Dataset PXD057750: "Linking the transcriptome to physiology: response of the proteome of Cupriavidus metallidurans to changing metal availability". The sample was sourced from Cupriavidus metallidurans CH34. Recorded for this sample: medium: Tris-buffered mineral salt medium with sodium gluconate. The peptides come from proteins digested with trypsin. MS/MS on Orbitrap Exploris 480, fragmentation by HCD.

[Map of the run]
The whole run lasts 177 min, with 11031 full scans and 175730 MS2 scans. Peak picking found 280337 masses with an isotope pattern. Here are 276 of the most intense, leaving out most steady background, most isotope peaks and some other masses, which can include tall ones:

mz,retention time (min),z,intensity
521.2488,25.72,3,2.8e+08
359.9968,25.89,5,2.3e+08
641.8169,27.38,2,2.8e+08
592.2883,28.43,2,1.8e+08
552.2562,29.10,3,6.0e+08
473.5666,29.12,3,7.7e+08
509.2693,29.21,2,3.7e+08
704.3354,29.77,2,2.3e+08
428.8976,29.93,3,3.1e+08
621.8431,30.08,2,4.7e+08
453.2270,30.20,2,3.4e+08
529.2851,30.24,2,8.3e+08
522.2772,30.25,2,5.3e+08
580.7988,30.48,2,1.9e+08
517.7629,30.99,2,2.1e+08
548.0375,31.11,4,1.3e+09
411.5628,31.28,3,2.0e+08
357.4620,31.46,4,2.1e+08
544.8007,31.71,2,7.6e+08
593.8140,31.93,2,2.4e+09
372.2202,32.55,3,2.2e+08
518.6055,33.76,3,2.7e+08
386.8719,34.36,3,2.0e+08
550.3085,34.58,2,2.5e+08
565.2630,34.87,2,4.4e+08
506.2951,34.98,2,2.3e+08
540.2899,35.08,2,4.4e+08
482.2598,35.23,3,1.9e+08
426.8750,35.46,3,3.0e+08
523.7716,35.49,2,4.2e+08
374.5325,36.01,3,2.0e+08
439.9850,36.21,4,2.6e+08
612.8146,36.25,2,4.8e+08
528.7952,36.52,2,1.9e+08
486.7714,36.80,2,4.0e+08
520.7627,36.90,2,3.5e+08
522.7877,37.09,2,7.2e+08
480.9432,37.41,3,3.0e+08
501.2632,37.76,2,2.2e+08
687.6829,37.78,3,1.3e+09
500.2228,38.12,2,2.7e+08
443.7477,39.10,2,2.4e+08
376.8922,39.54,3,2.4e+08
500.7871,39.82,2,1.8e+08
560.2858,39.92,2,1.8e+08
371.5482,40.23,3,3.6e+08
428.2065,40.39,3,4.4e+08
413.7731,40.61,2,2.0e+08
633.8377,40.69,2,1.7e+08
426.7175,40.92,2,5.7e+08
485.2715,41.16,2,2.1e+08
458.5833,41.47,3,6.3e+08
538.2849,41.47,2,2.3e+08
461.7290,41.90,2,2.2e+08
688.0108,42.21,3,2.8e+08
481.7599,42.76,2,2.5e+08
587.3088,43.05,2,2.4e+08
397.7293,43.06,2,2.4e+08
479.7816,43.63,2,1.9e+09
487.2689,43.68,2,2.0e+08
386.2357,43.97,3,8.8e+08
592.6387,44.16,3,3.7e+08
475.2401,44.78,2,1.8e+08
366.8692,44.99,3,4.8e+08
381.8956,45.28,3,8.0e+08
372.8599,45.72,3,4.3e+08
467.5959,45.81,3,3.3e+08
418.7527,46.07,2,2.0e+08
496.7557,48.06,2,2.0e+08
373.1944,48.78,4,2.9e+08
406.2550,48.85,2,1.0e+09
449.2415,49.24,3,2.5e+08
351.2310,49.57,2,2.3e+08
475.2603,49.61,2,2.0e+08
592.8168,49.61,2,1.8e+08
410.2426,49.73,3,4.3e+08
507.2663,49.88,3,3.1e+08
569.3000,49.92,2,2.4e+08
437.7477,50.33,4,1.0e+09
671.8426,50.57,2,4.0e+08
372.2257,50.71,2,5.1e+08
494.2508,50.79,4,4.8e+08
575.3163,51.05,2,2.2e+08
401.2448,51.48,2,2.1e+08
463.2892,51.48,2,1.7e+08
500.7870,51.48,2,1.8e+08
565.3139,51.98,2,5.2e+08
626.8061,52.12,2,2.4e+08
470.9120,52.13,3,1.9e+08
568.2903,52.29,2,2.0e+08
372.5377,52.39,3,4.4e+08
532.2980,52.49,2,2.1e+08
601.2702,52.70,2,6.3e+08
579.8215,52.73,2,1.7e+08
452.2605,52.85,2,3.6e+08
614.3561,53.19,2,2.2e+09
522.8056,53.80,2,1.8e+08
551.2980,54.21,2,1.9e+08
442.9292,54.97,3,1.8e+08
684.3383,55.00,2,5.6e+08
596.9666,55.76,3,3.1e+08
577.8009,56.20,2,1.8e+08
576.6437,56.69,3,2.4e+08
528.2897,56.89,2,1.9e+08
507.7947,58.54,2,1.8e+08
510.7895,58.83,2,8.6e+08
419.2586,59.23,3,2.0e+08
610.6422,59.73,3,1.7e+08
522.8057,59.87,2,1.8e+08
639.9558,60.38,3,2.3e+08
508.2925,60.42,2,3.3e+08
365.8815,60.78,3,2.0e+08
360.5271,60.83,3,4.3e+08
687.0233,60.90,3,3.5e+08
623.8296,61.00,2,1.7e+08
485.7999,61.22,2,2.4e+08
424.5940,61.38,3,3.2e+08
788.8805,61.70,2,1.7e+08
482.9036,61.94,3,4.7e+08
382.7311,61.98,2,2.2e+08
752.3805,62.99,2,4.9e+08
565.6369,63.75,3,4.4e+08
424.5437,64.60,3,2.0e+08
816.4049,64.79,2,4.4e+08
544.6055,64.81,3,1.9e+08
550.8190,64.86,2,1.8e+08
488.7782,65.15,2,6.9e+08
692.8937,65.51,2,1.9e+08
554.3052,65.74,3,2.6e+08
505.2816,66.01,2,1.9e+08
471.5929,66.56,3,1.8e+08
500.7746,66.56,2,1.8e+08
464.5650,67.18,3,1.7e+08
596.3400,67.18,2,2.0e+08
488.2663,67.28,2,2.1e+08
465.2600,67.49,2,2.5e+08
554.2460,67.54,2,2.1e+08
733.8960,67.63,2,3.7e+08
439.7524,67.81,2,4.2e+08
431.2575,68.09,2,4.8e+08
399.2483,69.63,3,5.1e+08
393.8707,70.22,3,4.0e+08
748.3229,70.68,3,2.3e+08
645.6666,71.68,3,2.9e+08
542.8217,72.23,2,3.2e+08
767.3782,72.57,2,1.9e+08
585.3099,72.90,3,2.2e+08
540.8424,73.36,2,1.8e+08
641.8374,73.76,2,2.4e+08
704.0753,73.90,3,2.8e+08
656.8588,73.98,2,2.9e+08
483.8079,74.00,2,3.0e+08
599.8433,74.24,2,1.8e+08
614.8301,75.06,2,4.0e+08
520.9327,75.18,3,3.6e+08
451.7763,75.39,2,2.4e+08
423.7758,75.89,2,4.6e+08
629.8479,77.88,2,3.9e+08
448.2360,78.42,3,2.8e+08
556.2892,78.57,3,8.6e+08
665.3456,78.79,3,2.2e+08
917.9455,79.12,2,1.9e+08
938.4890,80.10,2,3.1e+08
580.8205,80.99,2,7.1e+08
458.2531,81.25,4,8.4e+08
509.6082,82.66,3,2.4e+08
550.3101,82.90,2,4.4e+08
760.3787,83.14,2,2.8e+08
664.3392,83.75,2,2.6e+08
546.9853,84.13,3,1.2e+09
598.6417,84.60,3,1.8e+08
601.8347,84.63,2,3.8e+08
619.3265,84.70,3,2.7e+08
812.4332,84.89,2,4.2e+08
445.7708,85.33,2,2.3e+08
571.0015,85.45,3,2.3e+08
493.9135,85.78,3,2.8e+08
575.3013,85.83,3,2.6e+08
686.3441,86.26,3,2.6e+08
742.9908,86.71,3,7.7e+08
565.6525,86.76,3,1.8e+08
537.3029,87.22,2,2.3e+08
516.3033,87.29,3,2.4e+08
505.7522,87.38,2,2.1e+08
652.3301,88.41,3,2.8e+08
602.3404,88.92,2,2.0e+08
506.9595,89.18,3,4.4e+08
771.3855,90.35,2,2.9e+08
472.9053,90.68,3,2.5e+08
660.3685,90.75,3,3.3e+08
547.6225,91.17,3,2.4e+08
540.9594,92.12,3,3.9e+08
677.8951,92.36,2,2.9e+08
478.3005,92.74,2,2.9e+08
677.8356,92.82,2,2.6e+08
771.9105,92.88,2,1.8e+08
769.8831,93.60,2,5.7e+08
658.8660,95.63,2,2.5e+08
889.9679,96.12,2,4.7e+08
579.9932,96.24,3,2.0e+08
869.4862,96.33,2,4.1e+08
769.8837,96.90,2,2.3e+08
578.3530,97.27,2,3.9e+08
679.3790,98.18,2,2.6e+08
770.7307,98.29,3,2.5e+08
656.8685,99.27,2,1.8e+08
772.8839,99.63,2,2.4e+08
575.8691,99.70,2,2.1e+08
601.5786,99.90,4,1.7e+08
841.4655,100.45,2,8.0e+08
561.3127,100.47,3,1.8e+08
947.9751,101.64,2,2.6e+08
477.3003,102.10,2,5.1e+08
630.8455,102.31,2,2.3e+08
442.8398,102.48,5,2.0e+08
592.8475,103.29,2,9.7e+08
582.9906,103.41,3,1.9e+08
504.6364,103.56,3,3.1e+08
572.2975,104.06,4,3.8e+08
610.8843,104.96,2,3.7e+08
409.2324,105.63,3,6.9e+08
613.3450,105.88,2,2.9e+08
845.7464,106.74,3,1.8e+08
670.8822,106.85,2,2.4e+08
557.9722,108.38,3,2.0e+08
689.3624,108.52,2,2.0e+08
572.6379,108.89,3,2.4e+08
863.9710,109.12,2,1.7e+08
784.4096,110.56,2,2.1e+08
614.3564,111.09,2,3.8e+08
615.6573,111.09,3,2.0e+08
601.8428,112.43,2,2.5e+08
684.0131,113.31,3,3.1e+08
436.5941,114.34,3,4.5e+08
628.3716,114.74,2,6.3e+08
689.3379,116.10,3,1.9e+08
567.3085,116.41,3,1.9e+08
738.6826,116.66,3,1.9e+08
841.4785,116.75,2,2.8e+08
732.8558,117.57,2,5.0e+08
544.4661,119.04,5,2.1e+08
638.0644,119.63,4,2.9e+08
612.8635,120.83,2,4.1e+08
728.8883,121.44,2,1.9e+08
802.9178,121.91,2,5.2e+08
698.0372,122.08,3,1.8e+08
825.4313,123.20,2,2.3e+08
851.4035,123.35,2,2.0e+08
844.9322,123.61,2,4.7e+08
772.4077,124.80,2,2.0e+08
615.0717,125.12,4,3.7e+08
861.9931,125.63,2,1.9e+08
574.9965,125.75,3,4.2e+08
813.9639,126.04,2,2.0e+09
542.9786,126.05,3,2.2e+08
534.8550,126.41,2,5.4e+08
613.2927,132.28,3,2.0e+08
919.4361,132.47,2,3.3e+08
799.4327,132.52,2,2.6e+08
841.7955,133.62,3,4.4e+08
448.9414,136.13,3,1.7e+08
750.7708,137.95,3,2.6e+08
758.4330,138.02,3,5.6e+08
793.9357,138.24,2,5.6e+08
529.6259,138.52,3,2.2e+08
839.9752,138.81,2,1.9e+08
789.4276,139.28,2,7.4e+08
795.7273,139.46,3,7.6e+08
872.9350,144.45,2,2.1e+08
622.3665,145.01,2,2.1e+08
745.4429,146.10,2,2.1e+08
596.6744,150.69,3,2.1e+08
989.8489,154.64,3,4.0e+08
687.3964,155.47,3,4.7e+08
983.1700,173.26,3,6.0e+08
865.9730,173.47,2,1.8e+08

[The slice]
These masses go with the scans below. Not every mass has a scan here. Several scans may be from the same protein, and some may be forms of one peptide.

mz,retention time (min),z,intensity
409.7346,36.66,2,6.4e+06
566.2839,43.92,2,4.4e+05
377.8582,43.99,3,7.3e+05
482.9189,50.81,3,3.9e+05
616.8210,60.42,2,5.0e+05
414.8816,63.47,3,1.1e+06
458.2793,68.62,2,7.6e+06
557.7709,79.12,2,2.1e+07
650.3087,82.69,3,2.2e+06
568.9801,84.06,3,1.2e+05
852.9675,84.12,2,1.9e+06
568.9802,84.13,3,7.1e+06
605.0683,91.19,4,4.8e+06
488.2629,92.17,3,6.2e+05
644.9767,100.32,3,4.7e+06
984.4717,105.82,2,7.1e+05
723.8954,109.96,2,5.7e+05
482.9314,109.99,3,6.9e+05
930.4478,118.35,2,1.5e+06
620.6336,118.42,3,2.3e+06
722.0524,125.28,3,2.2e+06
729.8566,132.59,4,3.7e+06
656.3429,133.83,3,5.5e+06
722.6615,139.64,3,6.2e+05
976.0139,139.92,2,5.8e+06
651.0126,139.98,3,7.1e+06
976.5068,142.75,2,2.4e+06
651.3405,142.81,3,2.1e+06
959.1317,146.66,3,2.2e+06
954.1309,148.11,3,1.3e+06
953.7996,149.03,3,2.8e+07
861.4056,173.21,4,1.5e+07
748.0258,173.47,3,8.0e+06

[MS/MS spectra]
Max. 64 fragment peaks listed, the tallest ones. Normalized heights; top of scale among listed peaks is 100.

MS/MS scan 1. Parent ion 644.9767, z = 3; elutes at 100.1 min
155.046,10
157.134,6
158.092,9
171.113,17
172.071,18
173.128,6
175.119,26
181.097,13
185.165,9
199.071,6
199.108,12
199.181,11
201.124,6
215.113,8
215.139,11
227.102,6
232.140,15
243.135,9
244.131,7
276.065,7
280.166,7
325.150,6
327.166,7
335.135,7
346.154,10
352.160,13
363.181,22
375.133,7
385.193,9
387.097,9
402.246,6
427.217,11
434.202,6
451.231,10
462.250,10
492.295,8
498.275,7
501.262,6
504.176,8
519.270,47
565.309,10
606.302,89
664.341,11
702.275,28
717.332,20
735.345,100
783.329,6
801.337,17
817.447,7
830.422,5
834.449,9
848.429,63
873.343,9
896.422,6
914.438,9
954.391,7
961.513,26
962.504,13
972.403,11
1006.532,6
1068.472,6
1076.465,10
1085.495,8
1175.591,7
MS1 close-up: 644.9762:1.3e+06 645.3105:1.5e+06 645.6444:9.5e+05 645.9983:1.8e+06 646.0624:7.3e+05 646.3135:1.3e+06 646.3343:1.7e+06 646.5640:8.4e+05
Marked peaks: 175.119 = y1; 232.140 = y2; 363.181 = y3; 462.250 = y4; 519.270 = y5; 606.302 = y6; 735.345 = y7; 848.429 = y8; 961.513 = y9; 172.071 = b2; 873.343 = b8; 972.403 = b9; 1085.495 = b10; 158.092 = y1-NH3; 215.113 = y2-NH3; 346.154 = y3-NH3; 717.332 = y7-H2O; 830.422 = y8-H2O; 155.046 = b2-NH3; 352.160 = b4-H2O; 451.231 = b5-H2O; 954.391 = b9-H2O; 1068.472 = b10-NH3; 171.113 = int. PT-CO; 173.128 = int. TV-CO; 181.097 = int. PT-H2O; 199.108 = int. PT; 201.124 = int. TV; 215.139 = int. LE-CO; 243.135 = int. LE; 244.131 = int. SGV; 276.065 = int. C(cam)D; 375.133 = int. C(cam)DV; 427.217 = int. PTVE; 504.176 = int. VEC(cam)D; 702.275 = int. PTVEC(cam)D
Best candidate: GNPTVEC(cam)DVLLESGVMGR
Estimated confidence: almost certain
Protein: Enolase 1 (eno1, Q1LPI5)

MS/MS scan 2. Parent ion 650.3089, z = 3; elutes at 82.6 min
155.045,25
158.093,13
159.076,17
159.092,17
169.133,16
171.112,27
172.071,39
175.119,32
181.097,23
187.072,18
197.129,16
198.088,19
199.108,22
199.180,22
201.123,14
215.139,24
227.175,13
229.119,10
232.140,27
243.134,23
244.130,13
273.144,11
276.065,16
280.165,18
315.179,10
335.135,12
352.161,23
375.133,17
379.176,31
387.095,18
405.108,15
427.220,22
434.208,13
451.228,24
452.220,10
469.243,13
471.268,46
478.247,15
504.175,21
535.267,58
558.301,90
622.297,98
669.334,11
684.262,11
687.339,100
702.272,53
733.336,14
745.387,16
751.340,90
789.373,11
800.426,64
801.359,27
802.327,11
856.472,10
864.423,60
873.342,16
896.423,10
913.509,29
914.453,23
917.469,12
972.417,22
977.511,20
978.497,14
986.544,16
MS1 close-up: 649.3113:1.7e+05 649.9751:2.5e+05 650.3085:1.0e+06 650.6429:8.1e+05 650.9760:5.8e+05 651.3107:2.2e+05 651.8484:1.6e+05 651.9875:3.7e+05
Against scan 1, the neutral mass is about 16.00 Da heavier. Shared peaks include that scan's b2, b8, b9, y1 and y2. Moved by the same mass: that scan's y3 to 379.176, y4 to 478.247, y5 to 535.267, y6 to 622.297, y7 to 751.340.
Marked peaks: 175.119 = y1; 232.140 = y2; 379.176 = y3; 478.247 = y4; 535.267 = y5; 622.297 = y6; 751.340 = y7; 864.423 = y8; 977.511 = y9; 172.071 = b2; 469.243 = b5; 873.342 = b8; 972.417 = b9; 158.093 = y1-NH3; 315.179 = y3-CH4SO; 471.268 = y5-CH4SO; 558.301 = y6-CH4SO; 687.339 = y7-CH4SO; 733.336 = y7-H2O; 800.426 = y8-CH4SO; 913.509 = y9-CH4SO; 155.045 = b2-NH3; 352.161 = b4-H2O; 451.228 = b5-H2O; 452.220 = b5-NH3; 244.130 = int. SGV; 375.133 = int. C(cam)DV; 387.095 = int. EC(cam)D-H2O; 405.108 = int. EC(cam)D; 427.220 = int. PTVE; 504.175 = int. VEC(cam)D
Best candidate: GNPTVEC(cam)DVLLESGVM(ox)GR
Estimated confidence: almost certain
Protein: Enolase 1 (eno1, Q1LPI5)

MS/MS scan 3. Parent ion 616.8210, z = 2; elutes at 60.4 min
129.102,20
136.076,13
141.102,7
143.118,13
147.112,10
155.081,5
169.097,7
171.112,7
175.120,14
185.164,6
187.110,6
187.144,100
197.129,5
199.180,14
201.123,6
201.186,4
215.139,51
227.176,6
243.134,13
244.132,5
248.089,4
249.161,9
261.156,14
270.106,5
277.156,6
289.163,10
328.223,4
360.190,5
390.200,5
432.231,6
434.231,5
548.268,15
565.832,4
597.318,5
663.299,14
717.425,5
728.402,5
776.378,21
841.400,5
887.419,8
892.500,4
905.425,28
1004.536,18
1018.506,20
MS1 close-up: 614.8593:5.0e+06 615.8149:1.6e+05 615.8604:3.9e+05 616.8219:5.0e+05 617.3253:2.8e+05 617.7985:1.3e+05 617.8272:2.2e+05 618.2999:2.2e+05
Marked peaks: 147.112 = y1; 261.156 = y2; 390.200 = y3; 548.268 = y5; 663.299 = y6; 776.378 = y7; 905.425 = y8; 1018.506 = y9; 215.139 = b2; 328.223 = b3; 129.102 = y1-H2O; 244.132 = y2-NH3; 887.419 = y8-H2O; 197.129 = b2-H2O; 187.144 = a2; 199.180 = int. LI-CO; 227.176 = int. LI; 243.134 = int. IE
Best candidate: TLIELDGTENK
Estimated confidence: almost certain
Protein: Enolase 1 (eno1, Q1LPI5)

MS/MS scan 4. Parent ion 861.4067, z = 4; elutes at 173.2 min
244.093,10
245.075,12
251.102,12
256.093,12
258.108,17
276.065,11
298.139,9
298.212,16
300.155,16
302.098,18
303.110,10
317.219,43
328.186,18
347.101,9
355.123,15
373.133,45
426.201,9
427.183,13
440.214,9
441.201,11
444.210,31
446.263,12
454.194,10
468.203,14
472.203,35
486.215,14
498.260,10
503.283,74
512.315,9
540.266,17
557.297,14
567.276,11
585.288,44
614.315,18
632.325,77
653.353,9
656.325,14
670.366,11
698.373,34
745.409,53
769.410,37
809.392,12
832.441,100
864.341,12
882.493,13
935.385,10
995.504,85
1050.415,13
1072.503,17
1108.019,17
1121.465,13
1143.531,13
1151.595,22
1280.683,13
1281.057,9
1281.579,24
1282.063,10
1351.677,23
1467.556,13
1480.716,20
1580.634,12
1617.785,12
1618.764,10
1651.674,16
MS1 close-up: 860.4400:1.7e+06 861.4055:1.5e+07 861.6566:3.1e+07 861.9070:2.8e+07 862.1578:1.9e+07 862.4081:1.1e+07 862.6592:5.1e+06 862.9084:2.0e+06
Marked peaks: 317.219 = y3; 446.263 = y4; 503.283 = y5; 632.325 = y6; 745.409 = y7; 832.441 = y8; 995.504 = y9; 498.260 = y9 2+; 1151.595 = y11; 1351.677 = y13; 1480.716 = y14; 1617.785 = y15; 809.392 = y15 2+; 1072.503 = y19 2+; 1108.019 = y20 2+; 1143.531 = y21 2+; 1281.057 = y23 2+; 258.108 = b3; 373.133 = b4; 472.203 = b5; 585.288 = b6; 698.373 = b7; 769.410 = b8; 882.493 = b9; 614.315 = y6-H2O; 355.123 = b4-H2O; 454.194 = b5-H2O; 567.276 = b6-H2O; 444.210 = a5; 557.297 = a6; 244.093 = int. GEG; 245.075 = int. ED; 251.102 = int. YS; 276.065 = int. DC(cam); 298.212 = int. LLA; 300.155 = int. ALD; 302.098 = int. GED; 303.110 = int. C(cam)AA; 328.186 = int. DVL; 347.101 = int. DC(cam)A
Best candidate: AGEDVLLALDC(cam)AASEFYHEAEGVYSLEGEGLK
Estimated confidence: almost certain
Protein: Enolase 1 (eno1, Q1LPI5)

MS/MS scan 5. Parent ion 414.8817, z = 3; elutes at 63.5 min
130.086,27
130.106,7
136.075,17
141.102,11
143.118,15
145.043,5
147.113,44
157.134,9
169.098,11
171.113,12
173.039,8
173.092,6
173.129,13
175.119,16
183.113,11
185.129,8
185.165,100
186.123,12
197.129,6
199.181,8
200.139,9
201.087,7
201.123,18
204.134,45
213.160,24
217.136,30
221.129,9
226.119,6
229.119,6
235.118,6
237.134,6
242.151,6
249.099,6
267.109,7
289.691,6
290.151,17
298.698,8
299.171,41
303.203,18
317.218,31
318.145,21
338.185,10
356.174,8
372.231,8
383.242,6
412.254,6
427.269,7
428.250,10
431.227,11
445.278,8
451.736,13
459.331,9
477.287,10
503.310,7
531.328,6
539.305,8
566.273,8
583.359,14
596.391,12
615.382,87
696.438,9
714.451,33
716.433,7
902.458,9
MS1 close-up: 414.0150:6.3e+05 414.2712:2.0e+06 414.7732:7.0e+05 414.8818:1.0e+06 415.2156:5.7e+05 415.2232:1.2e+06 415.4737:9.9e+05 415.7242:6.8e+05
Marked peaks: 147.113 = y1; 459.331 = y4; 596.391 = y5; 298.698 = y5 2+; 372.231 = y6 2+; 130.086 = y1-NH3; 477.287 = y8-H2O 2+; 173.039 = a2
Best candidate: C(pyrocam)GAEVFHALKK
Estimated confidence: less likely
Protein: Enolase 1 (eno1, Q1LPI5), if the peptide is right

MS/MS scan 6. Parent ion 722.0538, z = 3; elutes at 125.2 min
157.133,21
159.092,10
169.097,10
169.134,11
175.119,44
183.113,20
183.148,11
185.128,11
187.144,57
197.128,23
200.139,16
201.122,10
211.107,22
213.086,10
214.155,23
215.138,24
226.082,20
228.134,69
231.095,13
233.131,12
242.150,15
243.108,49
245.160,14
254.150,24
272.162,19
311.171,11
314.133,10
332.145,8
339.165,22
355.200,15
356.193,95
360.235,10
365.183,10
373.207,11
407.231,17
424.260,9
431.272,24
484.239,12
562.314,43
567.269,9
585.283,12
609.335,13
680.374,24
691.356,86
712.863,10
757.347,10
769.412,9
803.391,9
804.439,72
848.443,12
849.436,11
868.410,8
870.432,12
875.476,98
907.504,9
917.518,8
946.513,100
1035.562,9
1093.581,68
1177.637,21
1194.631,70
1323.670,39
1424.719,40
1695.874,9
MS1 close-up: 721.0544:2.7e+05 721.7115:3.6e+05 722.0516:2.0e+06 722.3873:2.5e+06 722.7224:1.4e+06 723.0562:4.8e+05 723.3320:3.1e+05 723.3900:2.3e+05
Marked peaks: 175.119 = y1; 360.235 = y2; 431.272 = y3; 562.314 = y4; 691.356 = y5; 804.439 = y6; 875.476 = y7; 946.513 = y8; 1093.581 = y9; 1194.631 = y10; 1323.670 = y11; 1424.719 = y12; 712.863 = y12 2+; 769.412 = y13 2+; 1695.874 = y15; 848.443 = y15 2+; 228.134 = b2; 356.193 = b3; 211.107 = b2-NH3; 339.165 = b3-NH3; 609.335 = b6-H2O; 200.139 = a2; 157.133 = int. AI-CO; 185.128 = int. AI; 187.144 = int. TL-CO; 197.128 = int. TL-H2O; 213.086 = int. TE-H2O; 214.155 = int. QI-CO; 215.138 = int. TL; 231.095 = int. TE; 242.150 = int. QI; 243.108 = int. NQ; 254.150 = int. IGT-H2O; 272.162 = int. IGT; 314.133 = int. TET-H2O; 332.145 = int. TET; 373.207 = int. GTLT
Best candidate: INQIGTLTETFAAIEMAK(cam)R
Estimated confidence: highly likely
Protein: Enolase 1 (eno1, Q1LPI5)

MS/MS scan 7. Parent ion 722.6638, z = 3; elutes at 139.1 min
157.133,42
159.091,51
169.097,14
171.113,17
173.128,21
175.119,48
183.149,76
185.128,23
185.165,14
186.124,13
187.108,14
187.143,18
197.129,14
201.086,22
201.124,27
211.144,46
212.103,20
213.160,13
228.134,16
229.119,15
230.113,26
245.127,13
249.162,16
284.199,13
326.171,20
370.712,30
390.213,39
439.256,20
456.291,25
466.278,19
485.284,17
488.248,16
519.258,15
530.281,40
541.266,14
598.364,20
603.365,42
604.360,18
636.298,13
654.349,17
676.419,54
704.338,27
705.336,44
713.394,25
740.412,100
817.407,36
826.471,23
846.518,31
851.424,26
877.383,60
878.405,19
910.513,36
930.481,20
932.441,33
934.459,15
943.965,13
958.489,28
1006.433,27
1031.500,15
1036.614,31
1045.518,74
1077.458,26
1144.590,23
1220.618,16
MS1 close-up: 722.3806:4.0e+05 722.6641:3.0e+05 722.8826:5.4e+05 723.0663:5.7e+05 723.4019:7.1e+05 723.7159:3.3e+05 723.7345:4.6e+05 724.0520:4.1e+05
Marked peaks: 390.213 = y3; 519.258 = y4; 705.336 = y5; 877.383 = y7; 1006.433 = y8; 1077.458 = y9; 245.127 = b2; 958.489 = b9; 159.091 = immonium W
Best candidate: FPIVSIEDGMAEGDWEGWK
Estimated confidence: highly likely
Protein: Enolase 1 (eno1, Q1LPI5)
Further peaks fit a co-eluting peptide: LPLDSQYLDVLGLPIHM(ox)VK, 3+, precursor 723.07. Ions: 211.144 = b2; 439.256 = b4; 654.349 = b6; 740.412 = y6; 817.407 = b7; 910.513 = y8; 1045.518 = b9; 1144.590 = b10

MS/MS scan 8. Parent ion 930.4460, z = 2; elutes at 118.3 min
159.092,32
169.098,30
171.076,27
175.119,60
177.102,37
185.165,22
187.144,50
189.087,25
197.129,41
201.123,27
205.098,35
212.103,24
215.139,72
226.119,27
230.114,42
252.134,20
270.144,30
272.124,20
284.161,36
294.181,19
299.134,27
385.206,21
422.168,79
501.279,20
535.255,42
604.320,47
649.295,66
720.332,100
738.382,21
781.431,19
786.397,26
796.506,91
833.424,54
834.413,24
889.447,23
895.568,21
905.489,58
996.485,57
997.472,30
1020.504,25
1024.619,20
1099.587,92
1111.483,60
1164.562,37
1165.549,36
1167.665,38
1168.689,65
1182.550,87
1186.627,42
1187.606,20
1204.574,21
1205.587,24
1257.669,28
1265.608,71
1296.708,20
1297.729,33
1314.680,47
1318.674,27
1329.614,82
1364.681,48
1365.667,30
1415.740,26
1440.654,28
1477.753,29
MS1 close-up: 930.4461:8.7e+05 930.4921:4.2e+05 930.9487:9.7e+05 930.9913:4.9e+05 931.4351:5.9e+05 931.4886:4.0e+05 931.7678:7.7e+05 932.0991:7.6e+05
Marked peaks: 422.168 = y3; 535.255 = y4; 649.295 = y5; 720.332 = y6; 833.424 = y7; 996.485 = y8; 1182.550 = y10; 1329.614 = y11; 215.139 = b2; 1440.654 = y12-NH3; 197.129 = b2-H2O; 284.161 = b3-H2O; 385.206 = b4-H2O; 187.144 = a2
Best candidate: LTSTQFADYLANLC(cam)DK
Estimated confidence: almost certain
Protein: Enolase 1 (eno1, Q1LPI5)

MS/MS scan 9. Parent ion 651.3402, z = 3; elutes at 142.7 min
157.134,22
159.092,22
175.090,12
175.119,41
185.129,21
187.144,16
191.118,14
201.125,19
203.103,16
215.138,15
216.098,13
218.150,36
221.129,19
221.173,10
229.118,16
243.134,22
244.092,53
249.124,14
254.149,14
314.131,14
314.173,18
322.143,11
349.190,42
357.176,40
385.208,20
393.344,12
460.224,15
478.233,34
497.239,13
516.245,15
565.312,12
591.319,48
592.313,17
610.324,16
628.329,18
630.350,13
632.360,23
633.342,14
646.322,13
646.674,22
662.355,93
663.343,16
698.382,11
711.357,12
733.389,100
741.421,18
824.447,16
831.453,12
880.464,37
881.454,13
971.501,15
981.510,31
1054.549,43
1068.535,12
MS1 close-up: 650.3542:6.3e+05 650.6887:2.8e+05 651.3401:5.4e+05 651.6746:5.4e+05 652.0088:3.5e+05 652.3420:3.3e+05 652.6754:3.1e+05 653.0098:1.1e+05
Marked peaks: 218.150 = y2; 349.190 = y3; 478.233 = y4; 591.319 = y5; 662.355 = y6; 733.389 = y7; 880.464 = y8; 981.510 = y9; 229.118 = b2; 357.176 = b3; 628.329 = b6; 741.421 = b7; 971.501 = b9; 460.224 = y4-H2O; 610.324 = b6-H2O; 824.447 = b8-H2O; 1054.549 = b10-H2O; 201.125 = a2; 157.134 = int. AI-CO; 185.129 = int. AI; 187.144 = int. TL-CO; 215.138 = int. TL; 216.098 = int. N(deam)Q-CO; 221.129 = int. TF-CO; 243.134 = int. IE; 244.092 = int. N(deam)Q; 249.124 = int. TF; 314.173 = int. AIE; 385.208 = int. AAIE
Best candidate: IN(deam)QIGTLTETFAAIEMAK
Estimated confidence: highly likely
Protein: Enolase 1 (eno1, Q1LPI5)

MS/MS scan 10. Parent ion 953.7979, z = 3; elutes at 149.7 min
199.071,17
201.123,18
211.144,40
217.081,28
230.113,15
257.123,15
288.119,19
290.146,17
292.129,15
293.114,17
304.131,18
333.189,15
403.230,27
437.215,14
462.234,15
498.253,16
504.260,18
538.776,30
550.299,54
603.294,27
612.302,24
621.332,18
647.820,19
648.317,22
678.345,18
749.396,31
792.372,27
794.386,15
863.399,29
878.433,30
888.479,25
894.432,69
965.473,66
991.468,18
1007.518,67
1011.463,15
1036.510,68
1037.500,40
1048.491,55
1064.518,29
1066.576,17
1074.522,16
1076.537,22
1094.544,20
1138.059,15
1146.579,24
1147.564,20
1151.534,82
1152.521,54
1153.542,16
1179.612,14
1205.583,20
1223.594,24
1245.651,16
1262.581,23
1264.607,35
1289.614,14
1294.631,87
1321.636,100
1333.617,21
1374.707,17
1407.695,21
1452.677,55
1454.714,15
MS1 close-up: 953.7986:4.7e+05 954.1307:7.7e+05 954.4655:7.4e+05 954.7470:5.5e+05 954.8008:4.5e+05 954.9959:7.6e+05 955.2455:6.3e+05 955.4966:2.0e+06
Marked peaks: 290.146 = y2; 403.230 = y3; 621.332 = y5; 749.396 = y6; 878.433 = y7; 965.473 = y8; 1036.510 = y9; 1151.534 = y10; 1264.607 = y11; 1321.636 = y12; 1452.677 = y13; 437.215 = b4; 550.299 = b5; 894.432 = b8; 1007.518 = b9; 504.260 = b9 2+; 1094.544 = b10; 1223.594 = b11; 612.302 = b11 2+; 1294.631 = b12; 647.820 = b12 2+; 1407.695 = b13; 991.468 = b19 2+; 1076.537 = b10-H2O; 538.776 = b10-H2O 2+; 1205.583 = b11-H2O; 603.294 = b11-H2O 2+; 199.071 = int. SE-H2O; 201.123 = int. IS; 217.081 = int. SE; 288.119 = int. SEA; 648.317 = b12 2+ M+1
Best candidate: AVEHINTEISEAIMGLDASEQAFLDR
Estimated confidence: almost certain
Protein: Enolase 1 (eno1, Q1LPI5)

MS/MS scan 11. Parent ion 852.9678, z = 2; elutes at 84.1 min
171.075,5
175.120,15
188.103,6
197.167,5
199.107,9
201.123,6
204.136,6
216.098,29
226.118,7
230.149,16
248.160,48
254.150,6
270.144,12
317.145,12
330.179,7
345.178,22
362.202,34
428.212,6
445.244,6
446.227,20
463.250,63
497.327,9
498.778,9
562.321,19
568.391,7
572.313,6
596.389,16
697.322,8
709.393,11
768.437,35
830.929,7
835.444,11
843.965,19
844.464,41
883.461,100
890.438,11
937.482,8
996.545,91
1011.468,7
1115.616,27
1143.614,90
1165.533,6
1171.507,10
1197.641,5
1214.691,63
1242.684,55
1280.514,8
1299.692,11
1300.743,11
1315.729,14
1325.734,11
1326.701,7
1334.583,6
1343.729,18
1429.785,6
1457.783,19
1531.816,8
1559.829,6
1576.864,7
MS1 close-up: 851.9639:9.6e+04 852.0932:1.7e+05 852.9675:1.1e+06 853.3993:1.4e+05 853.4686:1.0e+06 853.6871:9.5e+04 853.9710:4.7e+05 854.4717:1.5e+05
Marked peaks: 248.160 = y2; 362.202 = y3; 463.250 = y4; 562.321 = y5; 709.393 = y6; 497.327 = b4; 596.389 = b5; 768.437 = b7; 883.461 = b8; 996.545 = b9; 498.778 = b9 2+; 1143.614 = b10; 572.313 = b10 2+; 1242.684 = b11; 1343.729 = b12; 1457.783 = b13; 230.149 = y2-H2O; 345.178 = y3-NH3; 445.244 = y4-H2O; 446.227 = y4-NH3; 1531.816 = y14-NH3; 1325.734 = b12-H2O; 1326.701 = b12-NH3; 568.391 = a5; 1115.616 = a10; 1214.691 = a11; 1315.729 = a12; 1429.785 = a13; 843.965 = prec-H2O 2+; 844.464 = prec-NH3 2+; 188.103 = int. TN-CO; 201.123 = int. VT; 216.098 = int. TN; 317.145 = int. TNT
Best candidate: RVQLVGDDLFVTNTK
Estimated confidence: almost certain
Protein: Enolase 1 (eno1, Q1LPI5)

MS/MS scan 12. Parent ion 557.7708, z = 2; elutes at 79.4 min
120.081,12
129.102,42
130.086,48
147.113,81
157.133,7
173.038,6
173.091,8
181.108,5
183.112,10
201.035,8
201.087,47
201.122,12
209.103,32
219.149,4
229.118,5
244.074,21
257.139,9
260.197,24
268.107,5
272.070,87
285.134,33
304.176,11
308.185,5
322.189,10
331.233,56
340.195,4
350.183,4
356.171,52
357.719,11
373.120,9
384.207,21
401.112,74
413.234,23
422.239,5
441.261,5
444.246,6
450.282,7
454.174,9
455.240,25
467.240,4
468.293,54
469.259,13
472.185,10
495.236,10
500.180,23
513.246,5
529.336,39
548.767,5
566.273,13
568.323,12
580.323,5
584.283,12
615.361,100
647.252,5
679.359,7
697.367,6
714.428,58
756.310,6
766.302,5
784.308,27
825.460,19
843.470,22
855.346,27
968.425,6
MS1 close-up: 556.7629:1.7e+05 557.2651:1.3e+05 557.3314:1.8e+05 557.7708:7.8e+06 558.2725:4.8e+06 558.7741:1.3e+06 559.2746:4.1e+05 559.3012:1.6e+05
Marked peaks: 147.113 = y1; 260.197 = y2; 331.233 = y3; 468.293 = y4; 615.361 = y5; 308.185 = y5 2+; 714.428 = y6; 357.719 = y6 2+; 843.470 = y7; 422.239 = y7 2+; 201.035 = b2; 272.070 = b3; 401.112 = b4; 500.180 = b5; 647.252 = b6; 784.308 = b7; 855.346 = b8; 968.425 = b9; 129.102 = y1-H2O; 130.086 = y1-NH3; 450.282 = y4-H2O; 825.460 = y7-H2O; 413.234 = y7-H2O 2+; 766.302 = b7-H2O; 173.038 = a2; 244.074 = a3; 373.120 = a4; 472.185 = a5; 756.310 = a7; 548.767 = prec-H2O 2+; 173.091 = int. AE-CO; 181.108 = int. HA-CO; 201.087 = int. AE; 201.122 = int. EV-CO; 209.103 = int. HA; 229.118 = int. EV; 257.139 = int. FH-CO; 285.134 = int. FH; 322.189 = int. HAL; 356.171 = int. FHA; 455.240 = int. VFHA; 513.246 = int. EVFH; 120.081 = immonium F
Best candidate: C(pyrocam)GAEVFHALK
Estimated confidence: more likely than not
Protein: Enolase 1 (eno1, Q1LPI5), if the peptide is right

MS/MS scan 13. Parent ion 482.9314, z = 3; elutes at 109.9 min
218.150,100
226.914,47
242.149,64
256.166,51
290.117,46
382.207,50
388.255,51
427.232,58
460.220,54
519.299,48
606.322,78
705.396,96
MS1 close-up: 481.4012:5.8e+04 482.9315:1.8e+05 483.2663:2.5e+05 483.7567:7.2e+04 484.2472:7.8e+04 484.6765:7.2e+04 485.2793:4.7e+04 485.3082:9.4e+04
Marked peaks: 218.150 = y2; 388.255 = y4; 519.299 = y5; 606.322 = y6; 705.396 = y7; 242.149 = b3; 427.232 = b5; 290.117 = int. SMA
Best candidate: LGANAMLAVSMAVAK
Estimated confidence: almost certain
Protein: Enolase 1 (eno1, Q1LPI5)

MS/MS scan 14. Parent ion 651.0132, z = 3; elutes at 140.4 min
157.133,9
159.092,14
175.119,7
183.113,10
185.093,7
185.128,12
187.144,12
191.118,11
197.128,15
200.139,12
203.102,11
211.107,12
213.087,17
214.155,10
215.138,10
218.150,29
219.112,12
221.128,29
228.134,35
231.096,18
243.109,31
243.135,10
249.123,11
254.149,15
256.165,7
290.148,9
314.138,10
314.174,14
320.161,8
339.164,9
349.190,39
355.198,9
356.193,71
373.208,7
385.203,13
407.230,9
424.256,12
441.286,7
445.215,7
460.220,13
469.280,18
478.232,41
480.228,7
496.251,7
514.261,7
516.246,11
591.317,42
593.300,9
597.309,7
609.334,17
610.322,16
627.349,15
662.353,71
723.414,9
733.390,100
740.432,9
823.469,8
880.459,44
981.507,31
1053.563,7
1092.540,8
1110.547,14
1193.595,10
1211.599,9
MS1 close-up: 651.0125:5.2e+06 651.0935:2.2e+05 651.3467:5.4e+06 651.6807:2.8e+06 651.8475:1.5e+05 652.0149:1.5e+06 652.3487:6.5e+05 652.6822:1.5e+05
Compared with scan 9, this peptide measures about 0.98 Da lighter. Shared peaks include that scan's y2, y3, y4, y5, y6, y7, y8 and y9. Shifted by that mass: that scan's b2 to 228.134, b3 to 356.193, b6 to 627.349, b7 to 740.432.
Marked peaks: 218.150 = y2; 349.190 = y3; 478.232 = y4; 591.317 = y5; 662.353 = y6; 733.390 = y7; 880.459 = y8; 981.507 = y9; 1110.547 = y10; 1211.599 = y11; 228.134 = b2; 356.193 = b3; 469.280 = b4; 627.349 = b6; 740.432 = b7; 460.220 = y4-H2O; 1092.540 = y10-H2O; 1193.595 = y11-H2O; 211.107 = b2-NH3; 339.164 = b3-NH3; 609.334 = b6-H2O; 610.322 = b6-NH3; 823.469 = b8-H2O; 1053.563 = b10-H2O; 200.139 = a2; 157.133 = int. AI-CO; 185.128 = int. AI; 187.144 = int. TL-CO; 191.118 = int. FA-CO; 197.128 = int. TL-H2O; 203.102 = int. TE-CO; 213.087 = int. TE-H2O; 215.138 = int. TL; 219.112 = int. FA; 221.128 = int. TF-CO; 231.096 = int. TE; 243.109 = int. NQ; 243.135 = int. IE; 249.123 = int. TF; 256.165 = int. AAI; 290.148 = int. FAA; 314.174 = int. AIE; 320.161 = int. TFA; 373.208 = int. GTLT; 445.215 = int. AIEM
Best candidate: INQIGTLTETFAAIEMAK
Estimated confidence: almost certain
Protein: Enolase 1 (eno1, Q1LPI5)

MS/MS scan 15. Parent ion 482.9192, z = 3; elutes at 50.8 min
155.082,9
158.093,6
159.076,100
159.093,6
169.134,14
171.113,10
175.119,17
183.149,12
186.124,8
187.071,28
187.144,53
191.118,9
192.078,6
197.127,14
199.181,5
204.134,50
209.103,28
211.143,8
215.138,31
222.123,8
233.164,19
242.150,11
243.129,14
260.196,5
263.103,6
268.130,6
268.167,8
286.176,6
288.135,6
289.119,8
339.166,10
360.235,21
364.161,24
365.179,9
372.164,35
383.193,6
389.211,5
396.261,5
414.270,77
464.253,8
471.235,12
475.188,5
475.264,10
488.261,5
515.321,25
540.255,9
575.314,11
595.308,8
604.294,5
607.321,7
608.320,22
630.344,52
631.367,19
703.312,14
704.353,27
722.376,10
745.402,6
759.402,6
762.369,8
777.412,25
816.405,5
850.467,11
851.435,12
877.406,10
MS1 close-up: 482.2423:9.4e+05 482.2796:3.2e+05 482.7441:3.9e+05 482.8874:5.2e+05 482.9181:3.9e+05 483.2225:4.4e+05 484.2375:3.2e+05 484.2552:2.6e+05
Against scan 3, this peptide measures about 214.11 Da heavier. The peaks in common include that scan's b2. Moved by the same mass: scan 3's y2 to 475.264 (y4 here), y3 to 604.294 (y5 here), y5 to 762.369 (y7 here), y6 to 877.406 (y8 here).
Marked peaks: 175.119 = y1; 360.235 = y3; 475.264 = y4; 604.294 = y5; 762.369 = y7; 877.406 = y8; 215.138 = b2; 608.320 = b11 2+; 158.093 = y1-NH3; 197.127 = b2-H2O; 187.144 = a2
Best candidate: TLIELDGTEN(deam)KGR
Estimated confidence: almost certain
Protein: Enolase 1 (eno1, Q1LPI5)

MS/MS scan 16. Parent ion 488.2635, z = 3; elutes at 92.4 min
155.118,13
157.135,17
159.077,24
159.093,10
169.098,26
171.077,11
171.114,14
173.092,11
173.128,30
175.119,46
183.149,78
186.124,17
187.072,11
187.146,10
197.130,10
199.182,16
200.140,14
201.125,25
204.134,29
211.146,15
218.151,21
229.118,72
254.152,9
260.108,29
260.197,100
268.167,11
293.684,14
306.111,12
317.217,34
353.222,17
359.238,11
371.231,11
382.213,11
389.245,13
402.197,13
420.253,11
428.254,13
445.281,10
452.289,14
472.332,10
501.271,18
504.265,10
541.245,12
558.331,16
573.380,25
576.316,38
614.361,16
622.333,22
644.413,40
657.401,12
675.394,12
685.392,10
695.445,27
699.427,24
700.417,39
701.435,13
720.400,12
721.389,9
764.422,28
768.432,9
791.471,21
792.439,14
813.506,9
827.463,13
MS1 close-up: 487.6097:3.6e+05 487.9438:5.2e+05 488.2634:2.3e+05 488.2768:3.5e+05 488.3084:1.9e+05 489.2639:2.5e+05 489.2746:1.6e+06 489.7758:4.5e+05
Relative to scan 13, this peptide measures about 16.00 Da heavier. The peaks in common include scan 13's y2. Shifted by that mass: scan 13's y6 to 622.333, y7 to 721.389.
Marked peaks: 218.151 = y2; 317.217 = y3; 622.333 = y6; 721.389 = y7; 792.439 = y8; 171.114 = b2; 200.140 = y2-H2O; 201.125 = y2-NH3; 371.231 = y4-NH3; 558.331 = y6-CH4SO; 657.401 = y7-CH4SO; 541.245 = b6-NH3
Best candidate: LGANAMLAVSM(ox)AVAK
Estimated confidence: highly likely
Protein: Enolase 1 (eno1, Q1LPI5)
Further peaks fit a co-eluting peptide: TGKDVLATVMQIGK, 3+, precursor 487.61. Ions: 159.077 = b2; 204.134 = y2; 402.197 = b4; 445.281 = y4; 501.271 = b5; 675.394 = y6; 685.392 = b7

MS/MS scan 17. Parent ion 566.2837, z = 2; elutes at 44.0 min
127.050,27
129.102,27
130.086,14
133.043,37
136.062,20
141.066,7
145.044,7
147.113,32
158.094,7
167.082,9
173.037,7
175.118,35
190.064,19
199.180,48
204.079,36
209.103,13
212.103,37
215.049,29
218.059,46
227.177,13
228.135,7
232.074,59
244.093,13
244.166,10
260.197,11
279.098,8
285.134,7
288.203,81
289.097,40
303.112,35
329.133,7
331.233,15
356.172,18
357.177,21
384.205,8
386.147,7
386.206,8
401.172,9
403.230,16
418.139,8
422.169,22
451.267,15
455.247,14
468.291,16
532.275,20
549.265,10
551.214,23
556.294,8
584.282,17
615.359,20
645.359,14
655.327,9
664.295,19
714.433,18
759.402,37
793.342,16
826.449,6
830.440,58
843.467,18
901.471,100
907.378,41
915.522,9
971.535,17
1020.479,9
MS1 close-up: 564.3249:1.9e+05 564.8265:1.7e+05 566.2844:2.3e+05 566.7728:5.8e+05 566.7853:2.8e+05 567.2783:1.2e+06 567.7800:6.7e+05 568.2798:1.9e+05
Marked peaks: 147.113 = y1; 260.197 = y2; 331.233 = y3; 468.291 = y4; 615.359 = y5; 714.433 = y6; 843.467 = y7; 971.535 = y9; 218.059 = b2; 289.097 = b3; 418.139 = b4; 401.172 = b7 2+; 129.102 = y1-H2O; 130.086 = y1-NH3; 451.267 = y4-NH3; 826.449 = y7-NH3; 133.043 = a1; 190.064 = a2; 356.172 = int. FHA; 357.177 = int. GAEV; 384.205 = int. VFH
Best candidate: C(cam)GAEVFHALK
Estimated confidence: almost certain
Protein: Enolase 1 (eno1, Q1LPI5)
Further peaks fit a co-eluting peptide: LLNEIEC(cam)DK, 2+, precursor 567.28. Ions: 227.177 = b2; 422.169 = y3; 551.214 = y4; 664.295 = y5; 793.342 = y6; 907.378 = y7

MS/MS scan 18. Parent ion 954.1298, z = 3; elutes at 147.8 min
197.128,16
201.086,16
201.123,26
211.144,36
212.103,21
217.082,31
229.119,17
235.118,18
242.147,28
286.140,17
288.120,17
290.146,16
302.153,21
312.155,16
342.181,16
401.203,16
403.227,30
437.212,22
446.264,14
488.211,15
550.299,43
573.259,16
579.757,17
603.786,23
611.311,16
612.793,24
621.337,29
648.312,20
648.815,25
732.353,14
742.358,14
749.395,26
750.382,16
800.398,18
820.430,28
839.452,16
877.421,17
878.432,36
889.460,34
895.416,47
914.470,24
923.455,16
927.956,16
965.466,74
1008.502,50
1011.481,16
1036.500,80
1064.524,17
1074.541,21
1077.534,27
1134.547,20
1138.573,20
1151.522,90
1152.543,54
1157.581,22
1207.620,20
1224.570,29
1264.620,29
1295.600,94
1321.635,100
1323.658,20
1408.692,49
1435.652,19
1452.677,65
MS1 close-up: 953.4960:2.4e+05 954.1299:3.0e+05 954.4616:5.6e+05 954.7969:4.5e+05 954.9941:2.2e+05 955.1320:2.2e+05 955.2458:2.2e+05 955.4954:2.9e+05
Against scan 10, this peptide measures about 1.00 Da heavier. The peaks in common include scan 10's y6, y7, y8, y9, y10, y11, y12 and y13. Moved by the same mass, divided by the ion's charge: that scan's b8 to 895.416, b9 to 1008.502, b11 to 1224.570, b11 2+ to 612.793, b12 to 1295.600.
Marked peaks: 290.146 = y2; 403.227 = y3; 621.337 = y5; 749.395 = y6; 878.432 = y7; 965.466 = y8; 1036.500 = y9; 1151.522 = y10; 1264.620 = y11; 1321.635 = y12; 1452.677 = y13; 437.212 = b4; 550.299 = b5; 895.416 = b8; 1008.502 = b9; 1224.570 = b11; 612.793 = b11 2+; 1295.600 = b12; 648.312 = b12 2+; 1408.692 = b13; 732.353 = y6-NH3; 1435.652 = y13-NH3; 877.421 = b8-H2O; 1077.534 = b10-H2O; 603.786 = b11-H2O 2+; 201.086 = int. EA; 201.123 = int. IS; 217.082 = int. N(deam)T; 229.119 = int. VE; 286.140 = int. GLD; 288.120 = int. SEA; 302.153 = int. IMG; 401.203 = int. ISEA; 648.815 = b12 2+ M+1
Best candidate: AVEHIN(deam)TEISEAIMGLDASEQAFLDR
Estimated confidence: highly likely
Protein: Enolase 1 (eno1, Q1LPI5)

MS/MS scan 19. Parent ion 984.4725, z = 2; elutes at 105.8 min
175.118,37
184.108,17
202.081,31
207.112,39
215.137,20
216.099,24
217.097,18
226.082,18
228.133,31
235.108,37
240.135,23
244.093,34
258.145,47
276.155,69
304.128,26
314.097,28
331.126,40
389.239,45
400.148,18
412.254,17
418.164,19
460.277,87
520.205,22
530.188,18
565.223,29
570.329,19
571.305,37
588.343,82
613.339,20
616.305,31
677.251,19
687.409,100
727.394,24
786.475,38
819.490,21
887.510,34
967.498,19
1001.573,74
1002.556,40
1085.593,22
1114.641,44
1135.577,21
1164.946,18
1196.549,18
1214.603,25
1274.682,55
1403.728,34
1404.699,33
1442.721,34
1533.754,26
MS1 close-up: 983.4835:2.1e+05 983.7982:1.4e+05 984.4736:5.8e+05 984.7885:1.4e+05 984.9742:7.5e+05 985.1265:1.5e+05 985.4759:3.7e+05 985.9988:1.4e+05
Marked peaks: 276.155 = y2; 389.239 = y3; 460.277 = y4; 588.343 = y5; 687.409 = y6; 786.475 = y7; 887.510 = y8; 1001.573 = y9; 1114.641 = y10; 1274.682 = y11; 1403.728 = y12; 235.108 = b2; 565.223 = b5; 258.145 = y2-H2O; 570.329 = y5-H2O; 571.305 = y5-NH3; 217.097 = b2-H2O; 304.128 = b3-H2O; 418.164 = b4-H2O; 677.251 = b6-NH3; 207.112 = a2; 202.081 = int. SN; 216.099 = int. NT; 226.082 = int. NE-H2O; 228.133 = int. LN; 244.093 = int. NE; 331.126 = int. SNE; 412.254 = int. VQAI
Best candidate: FSSNEEC(cam)LNTVVQAIEK
Estimated confidence: almost certain
Protein: Enolase 1 (eno1, Q1LPI5)

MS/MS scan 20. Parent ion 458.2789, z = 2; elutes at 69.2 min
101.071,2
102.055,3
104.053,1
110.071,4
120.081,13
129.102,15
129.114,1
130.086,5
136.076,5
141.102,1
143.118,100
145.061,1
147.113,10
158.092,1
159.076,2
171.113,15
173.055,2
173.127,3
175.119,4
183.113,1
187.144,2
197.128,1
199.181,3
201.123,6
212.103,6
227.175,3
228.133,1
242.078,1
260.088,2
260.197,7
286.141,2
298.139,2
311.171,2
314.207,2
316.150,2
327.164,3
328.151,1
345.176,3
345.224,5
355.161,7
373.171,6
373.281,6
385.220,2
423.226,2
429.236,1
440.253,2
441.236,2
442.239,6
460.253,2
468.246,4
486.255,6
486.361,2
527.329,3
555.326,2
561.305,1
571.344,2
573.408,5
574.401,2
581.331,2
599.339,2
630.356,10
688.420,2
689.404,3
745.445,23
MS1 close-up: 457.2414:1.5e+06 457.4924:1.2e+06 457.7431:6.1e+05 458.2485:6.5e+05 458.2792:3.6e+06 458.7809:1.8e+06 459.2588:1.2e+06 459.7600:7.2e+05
Marked peaks: 147.113 = y1; 260.197 = y2; 373.281 = y3; 486.361 = y4; 688.420 = y6; 745.445 = y7; 171.113 = b2; 228.133 = b3; 129.102 = y1-H2O; 130.086 = y1-NH3; 143.118 = a2; 145.061 = int. GN(deam)-CO; 173.055 = int. GN(deam); 173.127 = int. SI-CO; 183.113 = int. SI-H2O; 199.181 = int. IL-CO; 201.123 = int. SI; 227.175 = int. IL; 242.078 = int. GN(deam)S-H2O; 260.088 = int. GN(deam)S; 286.141 = int. IGN(deam); 298.139 = int. N(deam)SI-H2O; 314.207 = int. SIL; 316.150 = int. N(deam)SI; 373.171 = int. IGN(deam)S; 429.236 = int. N(deam)SIL
Best candidate: GIGN(deam)SILIK
Estimated confidence: highly likely
Protein: Enolase 1 (eno1, Q1LPI5)

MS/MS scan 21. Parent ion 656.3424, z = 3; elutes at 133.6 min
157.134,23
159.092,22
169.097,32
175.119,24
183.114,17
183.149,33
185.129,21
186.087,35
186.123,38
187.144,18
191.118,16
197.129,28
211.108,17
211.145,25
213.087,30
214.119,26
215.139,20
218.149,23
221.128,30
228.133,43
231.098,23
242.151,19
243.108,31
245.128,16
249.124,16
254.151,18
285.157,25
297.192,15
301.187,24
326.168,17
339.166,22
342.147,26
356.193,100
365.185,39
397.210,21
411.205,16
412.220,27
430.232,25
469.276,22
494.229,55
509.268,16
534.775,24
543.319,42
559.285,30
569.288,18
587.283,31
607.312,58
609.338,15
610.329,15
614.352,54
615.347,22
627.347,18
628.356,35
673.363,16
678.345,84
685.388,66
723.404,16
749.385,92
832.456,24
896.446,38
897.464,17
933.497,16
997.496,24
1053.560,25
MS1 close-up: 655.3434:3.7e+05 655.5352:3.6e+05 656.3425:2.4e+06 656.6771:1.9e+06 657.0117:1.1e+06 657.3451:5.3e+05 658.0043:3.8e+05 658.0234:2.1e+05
Compared with scan 14, this peptide measures about 15.99 Da heavier. Recurring here: that scan's b2, b3, b4, b6 and y2. Moved by the same mass: that scan's y3 to 365.185, y4 to 494.229, y5 to 607.312, y6 to 678.345, y7 to 749.385.
Marked peaks: 218.149 = y2; 365.185 = y3; 494.229 = y4; 607.312 = y5; 678.345 = y6; 749.385 = y7; 896.446 = y8; 997.496 = y9; 228.133 = b2; 356.193 = b3; 469.276 = b4; 627.347 = b6; 301.187 = y3-CH4SO; 430.232 = y4-CH4SO; 614.352 = y6-CH4SO; 685.388 = y7-CH4SO; 832.456 = y8-CH4SO; 933.497 = y9-CH4SO; 211.108 = b2-NH3; 339.166 = b3-NH3; 509.268 = b5-NH3; 609.338 = b6-H2O; 610.329 = b6-NH3; 723.404 = b7-NH3; 1053.560 = b10-H2O
Best candidate: INQIGTLTETFAAIEM(ox)AK
Estimated confidence: almost certain
Protein: Enolase 1 (eno1, Q1LPI5)

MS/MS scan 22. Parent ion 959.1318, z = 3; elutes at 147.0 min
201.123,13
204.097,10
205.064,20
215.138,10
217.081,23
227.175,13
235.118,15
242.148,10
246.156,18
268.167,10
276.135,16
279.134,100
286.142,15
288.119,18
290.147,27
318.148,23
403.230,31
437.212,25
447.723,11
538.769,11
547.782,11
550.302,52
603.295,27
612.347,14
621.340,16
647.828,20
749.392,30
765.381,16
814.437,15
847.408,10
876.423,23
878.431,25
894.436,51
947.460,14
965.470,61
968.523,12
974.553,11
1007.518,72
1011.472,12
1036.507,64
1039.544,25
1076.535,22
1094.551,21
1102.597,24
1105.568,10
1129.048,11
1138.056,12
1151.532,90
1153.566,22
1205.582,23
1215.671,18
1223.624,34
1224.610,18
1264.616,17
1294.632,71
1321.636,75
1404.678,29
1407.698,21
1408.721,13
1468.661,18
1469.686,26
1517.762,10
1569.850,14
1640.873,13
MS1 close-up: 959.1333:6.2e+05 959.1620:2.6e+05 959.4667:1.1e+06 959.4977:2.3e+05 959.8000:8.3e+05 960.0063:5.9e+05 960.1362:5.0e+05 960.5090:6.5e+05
Relative to scan 10, this peptide measures about 16.00 Da heavier. The peaks in common include scan 10's y5, y6, y7, y8, y9, y10, y11 and y12. Moved by the same mass: that scan's y13 to 1468.661.
Marked peaks: 290.147 = y2; 403.230 = y3; 621.340 = y5; 749.392 = y6; 878.431 = y7; 965.470 = y8; 1036.507 = y9; 1151.532 = y10; 1264.616 = y11; 1321.636 = y12; 1468.661 = y13; 437.212 = b4; 550.302 = b5; 765.381 = b7; 894.436 = b8; 447.723 = b8 2+; 1007.518 = b9; 1094.551 = b10; 547.782 = b10 2+; 1294.632 = b12; 647.828 = b12 2+; 1407.698 = b13; 947.460 = y8-H2O; 1404.678 = y13-CH4SO; 1517.762 = y14-CH4SO; 876.423 = b8-H2O; 1076.535 = b10-H2O; 538.769 = b10-H2O 2+; 1205.582 = b11-H2O; 603.295 = b11-H2O 2+; 201.123 = int. IS; 205.064 = int. M(ox)G; 217.081 = int. SE; 286.142 = int. GLD; 288.119 = int. SEA; 318.148 = int. IM(ox)G
Best candidate: AVEHINTEISEAIM(ox)GLDASEQAFLDR
Estimated confidence: almost certain
Protein: Enolase 1 (eno1, Q1LPI5)

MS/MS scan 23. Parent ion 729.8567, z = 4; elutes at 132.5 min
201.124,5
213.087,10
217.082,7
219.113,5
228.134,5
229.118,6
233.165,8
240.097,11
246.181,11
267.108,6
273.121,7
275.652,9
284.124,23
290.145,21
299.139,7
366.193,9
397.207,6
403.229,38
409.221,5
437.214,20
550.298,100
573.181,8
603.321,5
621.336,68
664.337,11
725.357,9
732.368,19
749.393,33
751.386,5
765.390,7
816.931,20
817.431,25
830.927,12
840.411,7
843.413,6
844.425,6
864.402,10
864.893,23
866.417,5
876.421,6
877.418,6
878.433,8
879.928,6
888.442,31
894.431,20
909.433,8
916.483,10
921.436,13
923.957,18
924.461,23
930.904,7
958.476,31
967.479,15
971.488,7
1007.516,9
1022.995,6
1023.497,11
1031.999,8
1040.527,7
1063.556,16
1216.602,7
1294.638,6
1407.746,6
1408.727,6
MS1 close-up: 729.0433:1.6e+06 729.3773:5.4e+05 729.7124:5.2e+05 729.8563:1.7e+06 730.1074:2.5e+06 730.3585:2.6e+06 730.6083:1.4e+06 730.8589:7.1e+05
Marked peaks: nothing assigned
Best candidate: unassigned

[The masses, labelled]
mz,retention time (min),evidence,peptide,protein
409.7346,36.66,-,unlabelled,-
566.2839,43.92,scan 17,C(cam)GAEVFHALK,eno1
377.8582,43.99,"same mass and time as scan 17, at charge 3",C(cam)GAEVFHALK,eno1
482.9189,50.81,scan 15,TLIELDGTEN(deam)KGR,eno1
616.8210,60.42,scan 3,TLIELDGTENK,eno1
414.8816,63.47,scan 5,C(pyrocam)GAEVFHALKK (only a guess),"eno1, if the peptide is right"
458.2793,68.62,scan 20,GIGN(deam)SILIK,eno1
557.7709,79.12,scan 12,C(pyrocam)GAEVFHALK (uncertain),"eno1, if the peptide is right"
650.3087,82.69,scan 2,GNPTVEC(cam)DVLLESGVM(ox)GR,eno1
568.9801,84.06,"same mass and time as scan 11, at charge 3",RVQLVGDDLFVTNTK,eno1
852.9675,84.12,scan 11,RVQLVGDDLFVTNTK,eno1
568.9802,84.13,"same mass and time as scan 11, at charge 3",RVQLVGDDLFVTNTK,eno1
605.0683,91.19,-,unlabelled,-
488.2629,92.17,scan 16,LGANAMLAVSM(ox)AVAK,eno1
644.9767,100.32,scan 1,GNPTVEC(cam)DVLLESGVMGR,eno1
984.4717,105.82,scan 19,FSSNEEC(cam)LNTVVQAIEK,eno1
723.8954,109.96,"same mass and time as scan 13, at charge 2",LGANAMLAVSMAVAK,eno1
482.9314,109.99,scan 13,LGANAMLAVSMAVAK,eno1
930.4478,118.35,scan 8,LTSTQFADYLANLC(cam)DK,eno1
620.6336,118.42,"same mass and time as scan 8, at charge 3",LTSTQFADYLANLC(cam)DK,eno1
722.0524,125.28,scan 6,INQIGTLTETFAAIEMAK(cam)R,eno1
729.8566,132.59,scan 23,unlabelled,-
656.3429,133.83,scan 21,INQIGTLTETFAAIEM(ox)AK,eno1
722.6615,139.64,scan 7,FPIVSIEDGMAEGDWEGWK,eno1
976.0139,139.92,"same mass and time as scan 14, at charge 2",INQIGTLTETFAAIEMAK,eno1
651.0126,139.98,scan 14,INQIGTLTETFAAIEMAK,eno1
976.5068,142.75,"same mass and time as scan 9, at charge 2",IN(deam)QIGTLTETFAAIEMAK,eno1
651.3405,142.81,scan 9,IN(deam)QIGTLTETFAAIEMAK,eno1
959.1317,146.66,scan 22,AVEHINTEISEAIM(ox)GLDASEQAFLDR,eno1
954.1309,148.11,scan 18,AVEHIN(deam)TEISEAIMGLDASEQAFLDR,eno1
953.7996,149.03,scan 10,AVEHINTEISEAIMGLDASEQAFLDR,eno1
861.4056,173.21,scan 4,AGEDVLLALDC(cam)AASEFYHEAEGVYSLEGEGLK,eno1
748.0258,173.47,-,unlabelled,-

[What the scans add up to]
- Scans 1, 2, 3, 4, 6, 7, 8, 9, 10, 11, 13, 14, 15, 16, 17, 18, 19, 20, 21 and 22: 14 peptides of Enolase 1 (eno1, Q1LPI5). These scans cover residues 17-34, 67-120, 181-190, 212-228, 233-299, 308-322 and 331-358 of its 429 residues. Scans 5 and 12 may belong here too.